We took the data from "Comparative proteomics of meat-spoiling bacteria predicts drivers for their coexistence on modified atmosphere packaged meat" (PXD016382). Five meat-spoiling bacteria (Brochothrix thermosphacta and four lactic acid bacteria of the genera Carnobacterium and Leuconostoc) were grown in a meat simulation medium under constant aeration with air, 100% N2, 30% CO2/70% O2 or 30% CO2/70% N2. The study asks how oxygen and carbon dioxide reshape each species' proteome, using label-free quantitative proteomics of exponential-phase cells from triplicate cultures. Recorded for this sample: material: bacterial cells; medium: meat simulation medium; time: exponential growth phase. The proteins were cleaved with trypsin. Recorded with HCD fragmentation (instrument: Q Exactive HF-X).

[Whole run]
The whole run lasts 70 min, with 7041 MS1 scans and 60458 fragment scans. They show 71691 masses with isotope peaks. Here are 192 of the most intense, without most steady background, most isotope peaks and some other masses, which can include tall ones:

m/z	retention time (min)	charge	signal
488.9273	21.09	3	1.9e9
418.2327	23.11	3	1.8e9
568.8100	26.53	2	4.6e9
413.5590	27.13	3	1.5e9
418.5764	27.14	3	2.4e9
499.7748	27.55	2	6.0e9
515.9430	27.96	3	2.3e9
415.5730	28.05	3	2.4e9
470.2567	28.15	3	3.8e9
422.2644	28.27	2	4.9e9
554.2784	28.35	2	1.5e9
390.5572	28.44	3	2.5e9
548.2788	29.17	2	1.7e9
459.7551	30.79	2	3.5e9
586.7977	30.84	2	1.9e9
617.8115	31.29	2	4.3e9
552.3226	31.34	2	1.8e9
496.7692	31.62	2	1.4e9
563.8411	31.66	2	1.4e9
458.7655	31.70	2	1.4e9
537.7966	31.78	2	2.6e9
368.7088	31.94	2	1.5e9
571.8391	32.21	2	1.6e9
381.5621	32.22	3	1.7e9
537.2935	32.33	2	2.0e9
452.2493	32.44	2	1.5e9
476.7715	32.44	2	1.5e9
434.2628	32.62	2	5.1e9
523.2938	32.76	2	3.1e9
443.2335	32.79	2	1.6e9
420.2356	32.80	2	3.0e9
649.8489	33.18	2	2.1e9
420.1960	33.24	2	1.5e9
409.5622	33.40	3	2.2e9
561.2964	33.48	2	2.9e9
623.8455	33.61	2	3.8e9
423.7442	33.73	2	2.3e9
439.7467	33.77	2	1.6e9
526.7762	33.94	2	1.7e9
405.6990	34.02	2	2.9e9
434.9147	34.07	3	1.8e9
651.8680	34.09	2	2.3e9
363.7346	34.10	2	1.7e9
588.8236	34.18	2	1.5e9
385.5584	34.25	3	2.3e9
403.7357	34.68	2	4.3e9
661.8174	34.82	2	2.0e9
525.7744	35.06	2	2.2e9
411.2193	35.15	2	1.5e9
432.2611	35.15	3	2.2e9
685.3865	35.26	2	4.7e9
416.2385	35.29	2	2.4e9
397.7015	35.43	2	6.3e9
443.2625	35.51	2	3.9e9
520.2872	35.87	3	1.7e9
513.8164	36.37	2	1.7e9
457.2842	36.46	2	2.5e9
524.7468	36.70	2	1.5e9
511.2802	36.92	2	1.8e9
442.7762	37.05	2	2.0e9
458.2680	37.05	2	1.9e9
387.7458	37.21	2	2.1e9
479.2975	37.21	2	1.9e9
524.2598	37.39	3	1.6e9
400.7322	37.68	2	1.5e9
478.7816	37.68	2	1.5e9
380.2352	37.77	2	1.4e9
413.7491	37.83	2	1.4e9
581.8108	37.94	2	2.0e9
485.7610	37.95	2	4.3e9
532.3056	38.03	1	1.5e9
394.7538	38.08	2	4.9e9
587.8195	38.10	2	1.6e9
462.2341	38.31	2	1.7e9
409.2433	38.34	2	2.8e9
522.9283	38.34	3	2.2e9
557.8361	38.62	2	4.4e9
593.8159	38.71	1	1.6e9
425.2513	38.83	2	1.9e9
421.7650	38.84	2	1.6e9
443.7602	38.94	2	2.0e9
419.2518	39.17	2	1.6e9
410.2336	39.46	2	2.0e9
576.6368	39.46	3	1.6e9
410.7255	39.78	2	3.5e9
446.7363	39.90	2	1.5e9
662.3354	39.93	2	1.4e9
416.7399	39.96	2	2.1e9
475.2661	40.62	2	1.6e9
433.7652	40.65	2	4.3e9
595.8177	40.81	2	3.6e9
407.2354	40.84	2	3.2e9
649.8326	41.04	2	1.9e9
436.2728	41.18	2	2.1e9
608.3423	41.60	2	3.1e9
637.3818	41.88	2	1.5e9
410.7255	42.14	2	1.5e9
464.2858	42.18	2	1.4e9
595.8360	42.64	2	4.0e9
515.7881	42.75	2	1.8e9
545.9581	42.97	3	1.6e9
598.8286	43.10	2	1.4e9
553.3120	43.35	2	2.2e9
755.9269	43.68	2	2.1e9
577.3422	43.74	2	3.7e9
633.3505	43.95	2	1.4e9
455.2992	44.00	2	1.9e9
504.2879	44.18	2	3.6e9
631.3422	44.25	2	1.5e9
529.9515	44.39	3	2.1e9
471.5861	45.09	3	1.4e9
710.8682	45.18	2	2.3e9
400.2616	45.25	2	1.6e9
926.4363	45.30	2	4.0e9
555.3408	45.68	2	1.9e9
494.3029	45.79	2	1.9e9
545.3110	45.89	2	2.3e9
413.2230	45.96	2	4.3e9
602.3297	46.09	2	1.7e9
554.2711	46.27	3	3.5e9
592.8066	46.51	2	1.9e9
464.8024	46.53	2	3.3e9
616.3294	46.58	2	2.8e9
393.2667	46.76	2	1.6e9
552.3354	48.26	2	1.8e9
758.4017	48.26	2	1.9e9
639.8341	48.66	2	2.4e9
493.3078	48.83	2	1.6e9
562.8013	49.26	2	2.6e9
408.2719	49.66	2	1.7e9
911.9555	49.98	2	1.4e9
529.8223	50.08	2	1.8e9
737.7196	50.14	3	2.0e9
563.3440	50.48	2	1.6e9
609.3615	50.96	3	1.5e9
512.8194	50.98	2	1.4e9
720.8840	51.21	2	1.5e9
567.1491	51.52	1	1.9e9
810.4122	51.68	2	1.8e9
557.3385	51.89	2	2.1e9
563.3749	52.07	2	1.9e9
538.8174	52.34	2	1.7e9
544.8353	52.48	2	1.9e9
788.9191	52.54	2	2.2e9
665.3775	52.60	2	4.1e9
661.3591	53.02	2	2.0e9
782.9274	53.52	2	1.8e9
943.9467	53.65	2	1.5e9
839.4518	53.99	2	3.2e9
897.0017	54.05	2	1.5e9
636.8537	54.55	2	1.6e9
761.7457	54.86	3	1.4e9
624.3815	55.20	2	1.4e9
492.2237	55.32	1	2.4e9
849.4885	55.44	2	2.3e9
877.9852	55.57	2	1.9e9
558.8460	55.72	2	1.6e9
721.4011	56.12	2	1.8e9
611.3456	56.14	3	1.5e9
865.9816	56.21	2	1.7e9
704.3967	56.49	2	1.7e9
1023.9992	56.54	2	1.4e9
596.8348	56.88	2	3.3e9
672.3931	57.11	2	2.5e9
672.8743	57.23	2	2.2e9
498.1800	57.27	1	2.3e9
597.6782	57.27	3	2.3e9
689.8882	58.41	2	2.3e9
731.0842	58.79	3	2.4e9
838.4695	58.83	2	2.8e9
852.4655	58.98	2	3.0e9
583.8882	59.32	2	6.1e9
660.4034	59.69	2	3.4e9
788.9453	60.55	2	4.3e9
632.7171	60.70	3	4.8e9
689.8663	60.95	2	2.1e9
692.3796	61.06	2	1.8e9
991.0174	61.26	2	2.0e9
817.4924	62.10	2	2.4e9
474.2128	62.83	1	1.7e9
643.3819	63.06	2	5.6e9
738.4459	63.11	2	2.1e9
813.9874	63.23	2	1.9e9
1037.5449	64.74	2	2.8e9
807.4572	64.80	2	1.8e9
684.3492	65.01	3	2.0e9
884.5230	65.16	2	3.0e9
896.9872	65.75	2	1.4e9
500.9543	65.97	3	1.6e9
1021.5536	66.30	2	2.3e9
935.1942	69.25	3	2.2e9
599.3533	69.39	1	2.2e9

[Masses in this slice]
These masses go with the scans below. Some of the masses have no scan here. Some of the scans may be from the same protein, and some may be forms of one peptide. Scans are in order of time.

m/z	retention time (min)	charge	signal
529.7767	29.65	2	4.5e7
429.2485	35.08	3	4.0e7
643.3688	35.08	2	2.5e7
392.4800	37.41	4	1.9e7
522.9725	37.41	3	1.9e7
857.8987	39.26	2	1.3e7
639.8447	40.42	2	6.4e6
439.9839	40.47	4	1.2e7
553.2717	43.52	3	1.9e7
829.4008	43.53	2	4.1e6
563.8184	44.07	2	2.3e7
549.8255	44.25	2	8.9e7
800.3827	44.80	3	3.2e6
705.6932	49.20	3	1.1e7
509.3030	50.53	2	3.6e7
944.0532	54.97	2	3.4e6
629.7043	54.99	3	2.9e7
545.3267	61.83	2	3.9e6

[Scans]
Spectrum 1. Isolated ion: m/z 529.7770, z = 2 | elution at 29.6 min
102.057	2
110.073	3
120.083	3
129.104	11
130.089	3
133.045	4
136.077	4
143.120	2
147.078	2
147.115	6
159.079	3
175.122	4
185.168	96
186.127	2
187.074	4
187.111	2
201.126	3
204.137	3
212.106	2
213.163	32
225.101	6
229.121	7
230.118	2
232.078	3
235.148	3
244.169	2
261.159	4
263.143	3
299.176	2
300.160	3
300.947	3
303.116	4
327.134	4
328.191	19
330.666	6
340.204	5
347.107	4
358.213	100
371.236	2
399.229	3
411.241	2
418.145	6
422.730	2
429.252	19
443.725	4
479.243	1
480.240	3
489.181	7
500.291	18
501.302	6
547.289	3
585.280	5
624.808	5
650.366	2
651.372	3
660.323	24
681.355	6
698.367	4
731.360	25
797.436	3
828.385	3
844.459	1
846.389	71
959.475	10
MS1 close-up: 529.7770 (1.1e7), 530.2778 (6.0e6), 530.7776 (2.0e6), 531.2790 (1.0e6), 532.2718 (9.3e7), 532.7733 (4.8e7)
Peptide call: VLDAC[Carbamidomethyl]AAPGGK
Certainty: 0.99
From: 16S rRNA (cytosine(967)-C(5))-methyltransferase (CNY62_11780, A0A1D2LEB1)
Fragment ions:
129.104  y1-H2O
130.089  y1-NH3
133.045  imm. C(cam)
147.115  y1
159.079  int DA-CO
185.168  a2
186.127  y2-H2O
187.074  int DA
187.111  y2-NH3
201.126  int LD-CO
204.137  y2
212.106  int PGG
213.163  b2
229.121  int LD
232.078  int AC[Carbamidomethyl]
261.159  y3
300.160  int LDA
303.116  int AC[Carbamidomethyl]A
328.191  b3
330.666  y7 2+
340.204  y4-H2O
347.107  int DAC[Carbamidomethyl]
358.213  y4
371.236  a4
399.229  b4
418.145  int DAC[Carbamidomethyl]A
429.252  y5
480.240  y10 2+
500.291  y6
660.323  y7
731.360  y8
828.385  y9-H2O
846.389  y9
959.475  y10

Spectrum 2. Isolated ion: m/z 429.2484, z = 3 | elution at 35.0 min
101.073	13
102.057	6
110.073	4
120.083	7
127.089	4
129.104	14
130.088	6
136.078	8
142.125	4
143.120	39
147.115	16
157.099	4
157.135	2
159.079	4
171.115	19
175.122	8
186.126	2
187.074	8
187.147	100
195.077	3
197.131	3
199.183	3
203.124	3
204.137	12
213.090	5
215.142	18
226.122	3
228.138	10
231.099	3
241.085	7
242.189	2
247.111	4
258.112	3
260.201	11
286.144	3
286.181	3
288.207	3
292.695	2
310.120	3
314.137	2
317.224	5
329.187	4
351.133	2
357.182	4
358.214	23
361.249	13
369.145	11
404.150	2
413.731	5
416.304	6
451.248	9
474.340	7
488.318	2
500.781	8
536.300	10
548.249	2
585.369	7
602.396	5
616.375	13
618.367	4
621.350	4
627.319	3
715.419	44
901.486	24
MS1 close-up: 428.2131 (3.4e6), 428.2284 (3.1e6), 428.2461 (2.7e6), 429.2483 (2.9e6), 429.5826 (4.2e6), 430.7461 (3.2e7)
Peptide call: TIAVGEPSDKLR
Certainty: 0.99
From: Aminopeptidase P family protein (CNY62_01680, A0A1D2KV11)
Fragment ions:
102.057  imm. E
129.104  int VG-CO
143.120  int AV-CO
157.099  int VG
159.079  int GE-CO
171.115  int AV
175.122  y1
187.074  int GE
187.147  a2
197.131  b2-H2O
215.142  b2
228.138  int AVG
242.189  int KL
286.144  int VGE
286.181  b3
288.207  y2
314.137  int EPS
357.182  int AVGE
358.214  y6 2+
413.731  y7-H2O 2+
416.304  y3
451.248  y8 2+
500.781  y9 2+
536.300  y10 2+
618.367  y5
715.419  y6
901.486  y8

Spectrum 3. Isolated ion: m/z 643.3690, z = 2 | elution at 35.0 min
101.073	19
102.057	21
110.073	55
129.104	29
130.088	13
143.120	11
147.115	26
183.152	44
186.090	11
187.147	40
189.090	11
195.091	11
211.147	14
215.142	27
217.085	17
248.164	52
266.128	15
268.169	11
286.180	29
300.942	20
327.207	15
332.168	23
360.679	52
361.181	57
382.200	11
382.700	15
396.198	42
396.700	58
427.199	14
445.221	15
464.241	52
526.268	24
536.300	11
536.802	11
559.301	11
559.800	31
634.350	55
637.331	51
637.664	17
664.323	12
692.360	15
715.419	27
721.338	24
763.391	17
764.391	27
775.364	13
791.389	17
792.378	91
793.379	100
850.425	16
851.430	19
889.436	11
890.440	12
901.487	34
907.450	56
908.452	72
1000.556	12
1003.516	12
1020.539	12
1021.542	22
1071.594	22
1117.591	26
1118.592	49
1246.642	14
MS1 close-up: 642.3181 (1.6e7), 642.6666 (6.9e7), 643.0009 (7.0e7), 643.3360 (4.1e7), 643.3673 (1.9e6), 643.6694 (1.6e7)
Same neutral mass as scan 2, at another charge and at about the same time. Recurring here: scan 2's b2, b3, y6, y8 and y10 2+.
Peptide call: TIAVGEPSDKLR
Certainty: 0.90
From: Aminopeptidase P family protein (CNY62_01680, A0A1D2KV11)
Fragment ions:
102.057  imm. E
187.147  a2
215.142  b2
268.169  b3-H2O
286.180  b3
536.300  y10 2+
536.802  y10 2+ 13C
715.419  y6
901.487  y8
1000.556  y9
1071.594  y10

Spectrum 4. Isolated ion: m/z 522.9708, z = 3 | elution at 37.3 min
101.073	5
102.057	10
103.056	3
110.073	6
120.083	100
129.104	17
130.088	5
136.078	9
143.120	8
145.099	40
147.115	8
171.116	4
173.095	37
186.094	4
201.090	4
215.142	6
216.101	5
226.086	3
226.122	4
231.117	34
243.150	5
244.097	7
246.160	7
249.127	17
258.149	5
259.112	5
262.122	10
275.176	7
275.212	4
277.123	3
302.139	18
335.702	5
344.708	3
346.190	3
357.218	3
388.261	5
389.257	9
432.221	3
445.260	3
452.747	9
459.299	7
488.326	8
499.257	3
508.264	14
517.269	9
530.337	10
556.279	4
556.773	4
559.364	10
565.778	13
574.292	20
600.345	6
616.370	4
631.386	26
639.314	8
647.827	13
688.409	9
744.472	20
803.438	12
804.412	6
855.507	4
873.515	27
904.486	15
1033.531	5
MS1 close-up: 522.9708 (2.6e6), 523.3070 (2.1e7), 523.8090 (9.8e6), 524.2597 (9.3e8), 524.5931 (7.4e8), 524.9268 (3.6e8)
Peptide call: LGHTIIKPFQADAR
Certainty: 0.90
From: 16S rRNA (cytosine(967)-C(5))-methyltransferase (CNY62_11780, A0A1D2LEB1)
Fragment ions:
110.073  imm. H
120.083  imm. F
143.120  a2
171.116  b2
246.160  y2
432.221  y4
804.412  y7

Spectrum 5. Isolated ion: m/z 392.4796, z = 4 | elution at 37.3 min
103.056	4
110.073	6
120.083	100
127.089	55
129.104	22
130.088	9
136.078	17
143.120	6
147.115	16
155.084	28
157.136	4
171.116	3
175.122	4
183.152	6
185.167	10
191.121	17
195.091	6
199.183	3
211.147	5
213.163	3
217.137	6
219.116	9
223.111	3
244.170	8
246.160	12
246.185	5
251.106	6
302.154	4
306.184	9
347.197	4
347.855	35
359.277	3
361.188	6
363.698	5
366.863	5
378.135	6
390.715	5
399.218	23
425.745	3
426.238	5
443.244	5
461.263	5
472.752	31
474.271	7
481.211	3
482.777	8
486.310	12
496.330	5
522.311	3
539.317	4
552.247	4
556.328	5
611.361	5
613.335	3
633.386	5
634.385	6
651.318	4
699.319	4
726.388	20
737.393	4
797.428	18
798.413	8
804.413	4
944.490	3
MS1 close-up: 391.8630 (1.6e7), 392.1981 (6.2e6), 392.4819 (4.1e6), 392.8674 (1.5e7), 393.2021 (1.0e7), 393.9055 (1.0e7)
The same neutral mass as scan 4, in a different charge state and at about the same time. The peaks in common include that scan's b2, y2 and y7.
Peptide call: LGHTIIKPFQADAR
Certainty: 0.90
From: 16S rRNA (cytosine(967)-C(5))-methyltransferase (CNY62_11780, A0A1D2LEB1)
Fragment ions:
110.073  imm. H
120.083  imm. F
143.120  a2
171.116  b2
175.122  y1
246.160  y2
361.188  y3
522.311  b5
804.413  y7

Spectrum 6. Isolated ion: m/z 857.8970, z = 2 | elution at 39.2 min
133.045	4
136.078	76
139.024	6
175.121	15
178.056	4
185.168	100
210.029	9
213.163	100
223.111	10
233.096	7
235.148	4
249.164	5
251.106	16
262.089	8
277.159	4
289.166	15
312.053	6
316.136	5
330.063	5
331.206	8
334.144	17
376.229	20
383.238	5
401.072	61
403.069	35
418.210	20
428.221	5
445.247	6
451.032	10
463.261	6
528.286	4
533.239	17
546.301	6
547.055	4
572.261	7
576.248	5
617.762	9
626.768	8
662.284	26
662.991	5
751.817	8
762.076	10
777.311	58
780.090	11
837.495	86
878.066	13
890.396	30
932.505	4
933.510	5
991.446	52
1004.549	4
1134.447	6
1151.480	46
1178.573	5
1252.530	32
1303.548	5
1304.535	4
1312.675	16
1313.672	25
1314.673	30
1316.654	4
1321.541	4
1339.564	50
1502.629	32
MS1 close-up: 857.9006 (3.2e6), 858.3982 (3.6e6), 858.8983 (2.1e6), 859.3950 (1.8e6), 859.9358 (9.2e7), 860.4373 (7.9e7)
Peptide call: LVYSTC[Carbamidomethyl]TIDEDENR
Certainty: 0.99
From: 16S rRNA (cytosine(967)-C(5))-methyltransferase (CNY62_11780, A0A1D2LEB1)
Fragment ions:
133.045  imm. C(cam)
136.078  imm. Y
175.121  y1
185.168  a2
213.163  b2
223.111  int YS-CO
233.096  int YS-H2O
251.106  int YS
262.089  int TC[Carbamidomethyl]
289.166  y2
376.229  b3
418.210  y3
445.247  b4-H2O
463.261  b4
533.239  y4
546.301  b5-H2O
576.248  y9 2+
617.762  y10-H2O 2+
626.768  y10 2+
662.284  y5
751.817  y12 2+
777.311  y6
890.396  y7
991.446  y8
1134.447  y9-NH3
1151.480  y9
1252.530  y10
1321.541  y11-H2O
1339.564  y11
1502.629  y12

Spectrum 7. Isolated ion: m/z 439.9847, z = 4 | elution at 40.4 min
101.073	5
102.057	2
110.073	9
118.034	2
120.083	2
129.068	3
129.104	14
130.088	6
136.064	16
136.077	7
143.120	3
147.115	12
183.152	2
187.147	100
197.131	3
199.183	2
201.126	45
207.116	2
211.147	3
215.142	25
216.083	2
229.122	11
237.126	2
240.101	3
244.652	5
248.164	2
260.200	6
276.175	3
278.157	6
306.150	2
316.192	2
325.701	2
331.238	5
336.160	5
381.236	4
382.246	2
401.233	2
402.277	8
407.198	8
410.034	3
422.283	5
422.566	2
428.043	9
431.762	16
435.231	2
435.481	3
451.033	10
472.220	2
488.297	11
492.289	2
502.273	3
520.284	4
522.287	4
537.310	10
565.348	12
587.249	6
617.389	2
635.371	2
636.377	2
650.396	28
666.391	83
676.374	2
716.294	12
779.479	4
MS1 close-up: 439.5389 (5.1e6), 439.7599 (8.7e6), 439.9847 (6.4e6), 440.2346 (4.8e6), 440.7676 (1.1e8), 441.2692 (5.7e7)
Peptide call: unidentified

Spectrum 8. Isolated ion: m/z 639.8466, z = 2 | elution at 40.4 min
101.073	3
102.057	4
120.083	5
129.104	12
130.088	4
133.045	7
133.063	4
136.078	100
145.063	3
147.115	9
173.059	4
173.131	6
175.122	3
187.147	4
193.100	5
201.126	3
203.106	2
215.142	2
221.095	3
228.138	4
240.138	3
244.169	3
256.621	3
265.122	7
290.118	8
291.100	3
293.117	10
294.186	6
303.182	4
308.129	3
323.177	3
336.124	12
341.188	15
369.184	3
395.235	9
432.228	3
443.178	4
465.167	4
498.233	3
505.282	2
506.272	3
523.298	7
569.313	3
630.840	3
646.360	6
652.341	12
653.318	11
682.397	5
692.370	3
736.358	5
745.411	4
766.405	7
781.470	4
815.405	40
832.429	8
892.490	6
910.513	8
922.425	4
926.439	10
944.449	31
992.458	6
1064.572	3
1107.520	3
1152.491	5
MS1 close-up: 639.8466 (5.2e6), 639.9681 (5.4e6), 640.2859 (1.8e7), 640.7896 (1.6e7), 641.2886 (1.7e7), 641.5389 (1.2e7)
Peptide call: TD[Dehydrated]GIEVLTHSPK
Certainty: 0.25
Close rivals: T[Dehydrated]DGIEVLTHSPK - 0.10
The site of the modification is ambiguous.
From: Aminopeptidase P family protein (CNY62_01680, A0A1D2KV11), if the peptide is right
Fragment ions, taking the likeliest candidate:
102.057  imm. E
129.104  y1-H2O
130.088  y1-NH3
147.115  y1
244.169  y2
341.188  a4
369.184  b4
569.313  y5
630.840  precursor-H2O 2+
682.397  y6
692.370  b7-H2O
781.470  y7
910.513  y8

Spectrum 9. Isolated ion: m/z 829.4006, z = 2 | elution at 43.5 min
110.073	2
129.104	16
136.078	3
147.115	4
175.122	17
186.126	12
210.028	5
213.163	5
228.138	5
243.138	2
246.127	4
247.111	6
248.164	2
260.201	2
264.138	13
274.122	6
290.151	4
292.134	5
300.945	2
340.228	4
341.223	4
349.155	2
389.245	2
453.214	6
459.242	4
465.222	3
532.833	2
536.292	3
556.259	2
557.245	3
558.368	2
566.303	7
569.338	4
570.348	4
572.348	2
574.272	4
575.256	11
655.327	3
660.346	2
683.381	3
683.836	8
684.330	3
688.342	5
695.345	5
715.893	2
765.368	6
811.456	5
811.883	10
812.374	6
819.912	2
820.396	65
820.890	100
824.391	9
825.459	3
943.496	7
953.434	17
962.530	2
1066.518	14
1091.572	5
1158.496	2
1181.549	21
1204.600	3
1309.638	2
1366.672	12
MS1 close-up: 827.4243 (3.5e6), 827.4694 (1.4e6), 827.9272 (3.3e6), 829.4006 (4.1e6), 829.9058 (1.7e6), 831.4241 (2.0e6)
Peptide call: QYGKDIEEELYDR
Certainty: 0.99
From: 16S rRNA (cytosine(967)-C(5))-methyltransferase (CNY62_11780, A0A1D2LEB1)
Fragment ions:
136.078  imm. Y
175.122  y1
186.126  int GK
243.138  int IE
264.138  a2
274.122  b2-H2O
290.151  y2
292.134  b2
349.155  b3
453.214  y3
459.242  b4-H2O
566.303  y4
574.272  b5-H2O
575.256  b5-NH3
655.327  y10 2+
683.836  y11 2+
688.342  b6-NH3
695.345  y5
765.368  y12 2+
820.396  precursor-H2O 2+
820.890  precursor-NH3 2+
824.391  y6
953.434  y7
1066.518  y8
1181.549  y9
1309.638  y10
1366.672  y11

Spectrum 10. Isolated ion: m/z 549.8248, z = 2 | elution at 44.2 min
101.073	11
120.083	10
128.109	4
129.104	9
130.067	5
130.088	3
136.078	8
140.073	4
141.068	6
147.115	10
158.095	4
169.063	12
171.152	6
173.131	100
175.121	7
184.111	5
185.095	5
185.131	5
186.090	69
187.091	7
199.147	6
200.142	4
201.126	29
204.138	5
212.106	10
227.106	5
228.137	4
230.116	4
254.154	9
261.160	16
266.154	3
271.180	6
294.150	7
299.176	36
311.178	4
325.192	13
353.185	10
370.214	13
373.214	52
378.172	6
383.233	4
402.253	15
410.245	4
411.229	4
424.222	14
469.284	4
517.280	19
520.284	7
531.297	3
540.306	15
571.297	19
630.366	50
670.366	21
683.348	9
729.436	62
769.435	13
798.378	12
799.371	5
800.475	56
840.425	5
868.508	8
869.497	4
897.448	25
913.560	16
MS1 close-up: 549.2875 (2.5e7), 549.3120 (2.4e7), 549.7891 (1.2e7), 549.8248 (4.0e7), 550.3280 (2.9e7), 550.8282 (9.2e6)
Peptide call: ANLAVIDQVR
Certainty: 0.99
From: Aminopeptidase P family protein (CNY62_01680, A0A1D2KV11)
Fragment ions:
101.073  imm. Q
158.095  a2
169.063  b2-NH3
175.121  y1
185.131  int LA
186.090  b2
200.142  int NL-CO
228.137  int NL
271.180  a3
299.176  b3
353.185  b4-NH3
370.214  b4
402.253  y3
469.284  b5
517.280  y4
630.366  y5
729.436  y6
800.475  y7
913.560  y8
Likely also present: QTVVVFYGGK (2+, m/z 549.31): y1 147.115, y2 204.138, b2 230.116, y3 261.160, y4 424.222, y5 571.297, y6 670.366, y7 769.435, y8 868.508

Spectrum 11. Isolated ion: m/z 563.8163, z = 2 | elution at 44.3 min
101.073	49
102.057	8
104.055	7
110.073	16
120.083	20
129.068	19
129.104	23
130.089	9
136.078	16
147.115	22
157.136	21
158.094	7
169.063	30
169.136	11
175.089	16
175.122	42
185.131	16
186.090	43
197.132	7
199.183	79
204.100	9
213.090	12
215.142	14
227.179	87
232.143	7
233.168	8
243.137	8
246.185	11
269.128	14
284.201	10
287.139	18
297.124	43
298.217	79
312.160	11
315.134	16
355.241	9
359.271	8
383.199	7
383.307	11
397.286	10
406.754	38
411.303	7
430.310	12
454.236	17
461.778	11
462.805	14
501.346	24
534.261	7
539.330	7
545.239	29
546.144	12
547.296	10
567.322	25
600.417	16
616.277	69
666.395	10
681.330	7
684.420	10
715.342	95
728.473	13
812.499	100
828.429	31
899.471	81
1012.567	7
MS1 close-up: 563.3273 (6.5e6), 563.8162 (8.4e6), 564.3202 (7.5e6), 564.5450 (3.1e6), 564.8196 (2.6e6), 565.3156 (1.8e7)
Peptide call: EGQPDVAALVK
Certainty: 0.99
From: 16S rRNA (cytosine(967)-C(5))-methyltransferase (CNY62_11780, A0A1D2LEB1)
Fragment ions:
101.073  imm. Q
102.057  a1
129.104  y1-H2O
130.089  y1-NH3
147.115  y1
169.063  b2-H2O
246.185  y2
284.201  int ALV
287.139  a3
297.124  b3-H2O
312.160  int PDV
315.134  b3
355.241  int VAAL
359.271  y3
383.199  int PDVA
406.754  y8 2+
430.310  y4
454.236  int PDVAA
461.778  y9-H2O 2+
501.346  y5
567.322  int PDVAAL
600.417  y6
812.499  y8

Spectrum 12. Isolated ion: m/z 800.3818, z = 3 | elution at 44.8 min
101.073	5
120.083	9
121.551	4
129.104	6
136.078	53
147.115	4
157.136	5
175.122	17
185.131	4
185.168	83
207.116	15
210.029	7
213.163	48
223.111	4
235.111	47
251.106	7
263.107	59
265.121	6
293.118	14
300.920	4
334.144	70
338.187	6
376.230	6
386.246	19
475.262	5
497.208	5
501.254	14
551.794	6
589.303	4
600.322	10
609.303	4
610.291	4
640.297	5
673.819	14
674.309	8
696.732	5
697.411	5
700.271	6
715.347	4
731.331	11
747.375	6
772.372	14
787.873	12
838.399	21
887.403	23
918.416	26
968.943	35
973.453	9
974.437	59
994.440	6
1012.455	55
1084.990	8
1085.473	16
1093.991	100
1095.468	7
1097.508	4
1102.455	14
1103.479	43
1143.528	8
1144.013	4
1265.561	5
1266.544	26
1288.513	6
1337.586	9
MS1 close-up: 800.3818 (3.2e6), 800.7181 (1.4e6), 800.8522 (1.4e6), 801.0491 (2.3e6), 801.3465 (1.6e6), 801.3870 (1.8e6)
Against scan 6, this peptide measures about 684.34 Da heavier. The peaks in common include scan 6's b2, b3 and y1. Moved by the same mass, divided by the ion's charge: that scan's y9 2+ to 918.416 (y14 2+ here), y10 2+ to 968.943 (y15 2+ here), y12 2+ to 1093.991 (y17 2+ here).
Peptide call: LVYSTC[Carbamidomethyl]TIDEDENRNVWER
Certainty: 0.99
From: 16S rRNA (cytosine(967)-C(5))-methyltransferase (CNY62_11780, A0A1D2LEB1)
Fragment ions:
136.078  imm. Y
175.122  y1
185.168  a2
213.163  b2
223.111  int YS-CO
251.106  int YS
376.230  b3
609.303  y9 2+
673.819  y10 2+
731.331  y11 2+
787.873  y12 2+
838.399  y13 2+
918.416  y14 2+
968.943  y15 2+
1012.455  y16 2+
1084.990  y17-H2O 2+
1085.473  y17-NH3 2+
1093.991  y17 2+
1143.528  y18 2+
Likely also present: DFAYESNGDVYYR (2+, m/z 799.85): b2 263.107, b3 334.144, y2 338.187, b4 497.208, y3 501.254, y4 600.322, y5 715.347, y6 772.372, y8 973.453, y10 1265.561

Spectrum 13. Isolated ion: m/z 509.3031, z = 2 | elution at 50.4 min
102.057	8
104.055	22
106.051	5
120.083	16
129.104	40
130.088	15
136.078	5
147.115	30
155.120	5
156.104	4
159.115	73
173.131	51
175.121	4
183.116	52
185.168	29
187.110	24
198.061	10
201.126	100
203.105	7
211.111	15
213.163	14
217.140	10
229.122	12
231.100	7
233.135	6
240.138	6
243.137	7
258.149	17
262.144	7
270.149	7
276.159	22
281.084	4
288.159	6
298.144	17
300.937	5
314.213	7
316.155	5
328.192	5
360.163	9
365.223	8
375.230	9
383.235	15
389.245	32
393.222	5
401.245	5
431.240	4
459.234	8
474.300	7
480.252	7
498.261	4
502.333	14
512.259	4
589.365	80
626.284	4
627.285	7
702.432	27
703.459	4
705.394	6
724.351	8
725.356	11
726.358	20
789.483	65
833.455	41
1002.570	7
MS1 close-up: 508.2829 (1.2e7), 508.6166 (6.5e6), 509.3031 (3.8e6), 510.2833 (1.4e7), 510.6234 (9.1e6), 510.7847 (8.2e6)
Peptide call: EVSLSILEK
Certainty: 0.99
From: 16S rRNA (cytosine(967)-C(5))-methyltransferase (CNY62_11780, A0A1D2LEB1)
Fragment ions:
102.057  a1
129.104  y1-H2O
130.088  y1-NH3
147.115  y1
159.115  int VS-CO
187.110  int VS
201.126  a2
211.111  b2-H2O
229.122  b2
243.137  int LE
258.149  y2-H2O
276.159  y2
288.159  a3
298.144  b3-H2O
314.213  int LSI
316.155  b3
389.245  y3
401.245  int SLSI
498.261  b5-H2O
502.333  y4
589.365  y5
789.483  y7

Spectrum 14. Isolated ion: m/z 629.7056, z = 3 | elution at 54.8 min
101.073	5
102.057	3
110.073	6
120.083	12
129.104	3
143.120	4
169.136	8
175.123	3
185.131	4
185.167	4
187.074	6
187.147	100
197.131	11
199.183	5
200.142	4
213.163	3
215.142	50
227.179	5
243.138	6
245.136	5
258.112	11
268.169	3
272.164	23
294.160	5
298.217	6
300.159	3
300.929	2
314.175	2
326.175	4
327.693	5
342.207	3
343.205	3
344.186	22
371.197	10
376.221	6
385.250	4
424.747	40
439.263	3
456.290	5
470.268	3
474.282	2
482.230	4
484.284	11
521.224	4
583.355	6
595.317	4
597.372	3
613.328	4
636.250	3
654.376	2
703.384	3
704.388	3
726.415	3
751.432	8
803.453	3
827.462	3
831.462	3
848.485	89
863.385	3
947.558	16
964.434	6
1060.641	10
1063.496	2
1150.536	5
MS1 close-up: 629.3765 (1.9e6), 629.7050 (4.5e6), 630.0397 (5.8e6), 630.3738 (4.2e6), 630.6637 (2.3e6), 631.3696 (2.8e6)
Peptide call: TLEIGEALLVPPHQTLR
Certainty: 0.90
From: 16S rRNA (cytosine(967)-C(5))-methyltransferase (CNY62_11780, A0A1D2LEB1)
Fragment ions:
101.073  imm. Q
102.057  imm. E
110.073  imm. H
175.123  y1
185.131  int AL
185.167  int LV-CO
187.074  int GE
187.147  a2
197.131  b2-H2O
199.183  int LL-CO
213.163  int LV
215.142  b2
227.179  int LL
243.138  int LE
258.112  int GEA
298.217  int ALL
300.159  int EIG
314.175  int EAL
326.175  b3-H2O
327.693  y5 2+
343.205  int QTL
344.186  b3
371.197  int IGEA
376.221  y6 2+
424.747  y7 2+
439.263  b4-H2O
474.282  y8 2+
654.376  y5
751.432  y6
827.462  b8
831.462  y7-NH3
848.485  y7
947.558  y8
1060.641  y9

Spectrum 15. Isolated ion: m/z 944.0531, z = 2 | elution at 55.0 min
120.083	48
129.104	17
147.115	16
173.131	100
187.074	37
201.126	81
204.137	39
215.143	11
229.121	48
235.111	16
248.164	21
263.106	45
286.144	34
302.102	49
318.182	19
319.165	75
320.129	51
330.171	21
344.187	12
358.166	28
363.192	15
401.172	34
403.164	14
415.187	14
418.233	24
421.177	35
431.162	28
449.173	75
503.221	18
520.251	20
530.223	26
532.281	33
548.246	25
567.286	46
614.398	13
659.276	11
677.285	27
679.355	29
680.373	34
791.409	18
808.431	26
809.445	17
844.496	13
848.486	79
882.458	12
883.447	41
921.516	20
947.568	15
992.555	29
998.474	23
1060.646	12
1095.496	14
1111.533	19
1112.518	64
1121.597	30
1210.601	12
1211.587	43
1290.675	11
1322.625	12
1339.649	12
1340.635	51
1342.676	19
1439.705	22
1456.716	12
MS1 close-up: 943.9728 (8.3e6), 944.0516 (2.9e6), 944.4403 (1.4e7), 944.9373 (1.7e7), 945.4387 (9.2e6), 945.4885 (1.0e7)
Same neutral mass as scan 14, in a different charge state and at about the same time. The peaks in common include that scan's b2, b3, y7 and y9.
Peptide call: TLEIGEALLVPPHQTLR
Certainty: 0.90
From: 16S rRNA (cytosine(967)-C(5))-methyltransferase (CNY62_11780, A0A1D2LEB1)
Fragment ions:
215.143  b2
344.187  b3
809.445  b8-H2O
848.486  y7
1060.646  y9

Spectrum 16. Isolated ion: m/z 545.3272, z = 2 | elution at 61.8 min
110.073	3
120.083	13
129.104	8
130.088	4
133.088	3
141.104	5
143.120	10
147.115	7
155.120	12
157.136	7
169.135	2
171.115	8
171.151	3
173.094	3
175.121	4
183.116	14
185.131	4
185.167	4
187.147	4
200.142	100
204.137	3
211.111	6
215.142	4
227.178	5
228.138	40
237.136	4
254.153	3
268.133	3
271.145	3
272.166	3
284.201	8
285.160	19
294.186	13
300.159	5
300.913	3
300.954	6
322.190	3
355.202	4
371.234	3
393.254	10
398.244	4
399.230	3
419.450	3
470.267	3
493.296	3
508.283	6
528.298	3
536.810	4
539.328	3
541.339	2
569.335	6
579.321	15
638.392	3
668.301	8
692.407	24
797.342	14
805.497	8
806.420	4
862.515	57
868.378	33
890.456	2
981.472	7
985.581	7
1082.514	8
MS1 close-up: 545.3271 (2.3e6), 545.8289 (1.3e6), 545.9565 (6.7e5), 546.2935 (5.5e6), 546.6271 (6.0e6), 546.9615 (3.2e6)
Peptide call: NLGLLADVFK
Certainty: 0.99
From: Amidophosphoribosyltransferase (purF, A0A1D2JZY7)
Fragment ions:
120.083  imm. F
129.104  y1-H2O
130.088  y1-NH3
143.120  int LG-CO
147.115  y1
157.136  int LA-CO
171.115  int LG
185.131  int LA
200.142  a2
211.111  b2-NH3
227.178  int LL
228.138  b2
268.133  b3-NH3
284.201  int LGL
285.160  b3
294.186  y2
300.159  int LAD
393.254  y3
398.244  b4
399.230  int LADV
508.283  y4
536.810  precursor-NH3 2+
579.321  y5
692.407  y6
805.497  y7
862.515  y8

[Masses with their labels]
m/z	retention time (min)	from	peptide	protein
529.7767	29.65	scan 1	VLDAC[Carbamidomethyl]AAPGGK	16S rRNA (cytosine(967)-C(5))-methyltransferase (A0A1D2LEB1)
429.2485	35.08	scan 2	TIAVGEPSDKLR	Aminopeptidase P family protein (A0A1D2KV11)
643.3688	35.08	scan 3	TIAVGEPSDKLR	Aminopeptidase P family protein (A0A1D2KV11)
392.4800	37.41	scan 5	LGHTIIKPFQADAR	16S rRNA (cytosine(967)-C(5))-methyltransferase (A0A1D2LEB1)
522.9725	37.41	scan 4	LGHTIIKPFQADAR	16S rRNA (cytosine(967)-C(5))-methyltransferase (A0A1D2LEB1)
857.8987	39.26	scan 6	LVYSTC[Carbamidomethyl]TIDEDENR	16S rRNA (cytosine(967)-C(5))-methyltransferase (A0A1D2LEB1)
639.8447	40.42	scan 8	TD[Dehydrated]GIEVLTHSPK (only a guess)	Aminopeptidase P family protein (A0A1D2KV11), if the peptide is right
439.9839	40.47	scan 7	unknown	-
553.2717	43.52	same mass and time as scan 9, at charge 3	QYGKDIEEELYDR	16S rRNA (cytosine(967)-C(5))-methyltransferase (A0A1D2LEB1)
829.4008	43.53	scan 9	QYGKDIEEELYDR	16S rRNA (cytosine(967)-C(5))-methyltransferase (A0A1D2LEB1)
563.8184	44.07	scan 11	EGQPDVAALVK	16S rRNA (cytosine(967)-C(5))-methyltransferase (A0A1D2LEB1)
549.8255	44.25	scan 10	ANLAVIDQVR	Aminopeptidase P family protein (A0A1D2KV11)
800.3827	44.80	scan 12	LVYSTC[Carbamidomethyl]TIDEDENRNVWER	16S rRNA (cytosine(967)-C(5))-methyltransferase (A0A1D2LEB1)
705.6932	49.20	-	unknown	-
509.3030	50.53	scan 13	EVSLSILEK	16S rRNA (cytosine(967)-C(5))-methyltransferase (A0A1D2LEB1)
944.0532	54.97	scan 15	TLEIGEALLVPPHQTLR	16S rRNA (cytosine(967)-C(5))-methyltransferase (A0A1D2LEB1)
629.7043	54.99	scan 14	TLEIGEALLVPPHQTLR	16S rRNA (cytosine(967)-C(5))-methyltransferase (A0A1D2LEB1)
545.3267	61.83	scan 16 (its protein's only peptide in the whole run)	NLGLLADVFK	purF (rests on one peptide)

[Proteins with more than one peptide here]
- Scans 1, 4, 5, 6, 9, 11, 12, 13, 14 and 15: 8 peptides of 16S rRNA (cytosine(967)-C(5))-methyltransferase (CNY62_11780, A0A1D2LEB1). These scans cover residues 9-17, 130-140, 169-185, 257-267, 301-327 and 379-397 of its 445 residues.
- Scans 2, 3 and 10: 2 peptides of Aminopeptidase P family protein (CNY62_01680, A0A1D2KV11). These scans cover residues 227-238 and 247-256 of its 353 residues. Scan 8 may belong here too.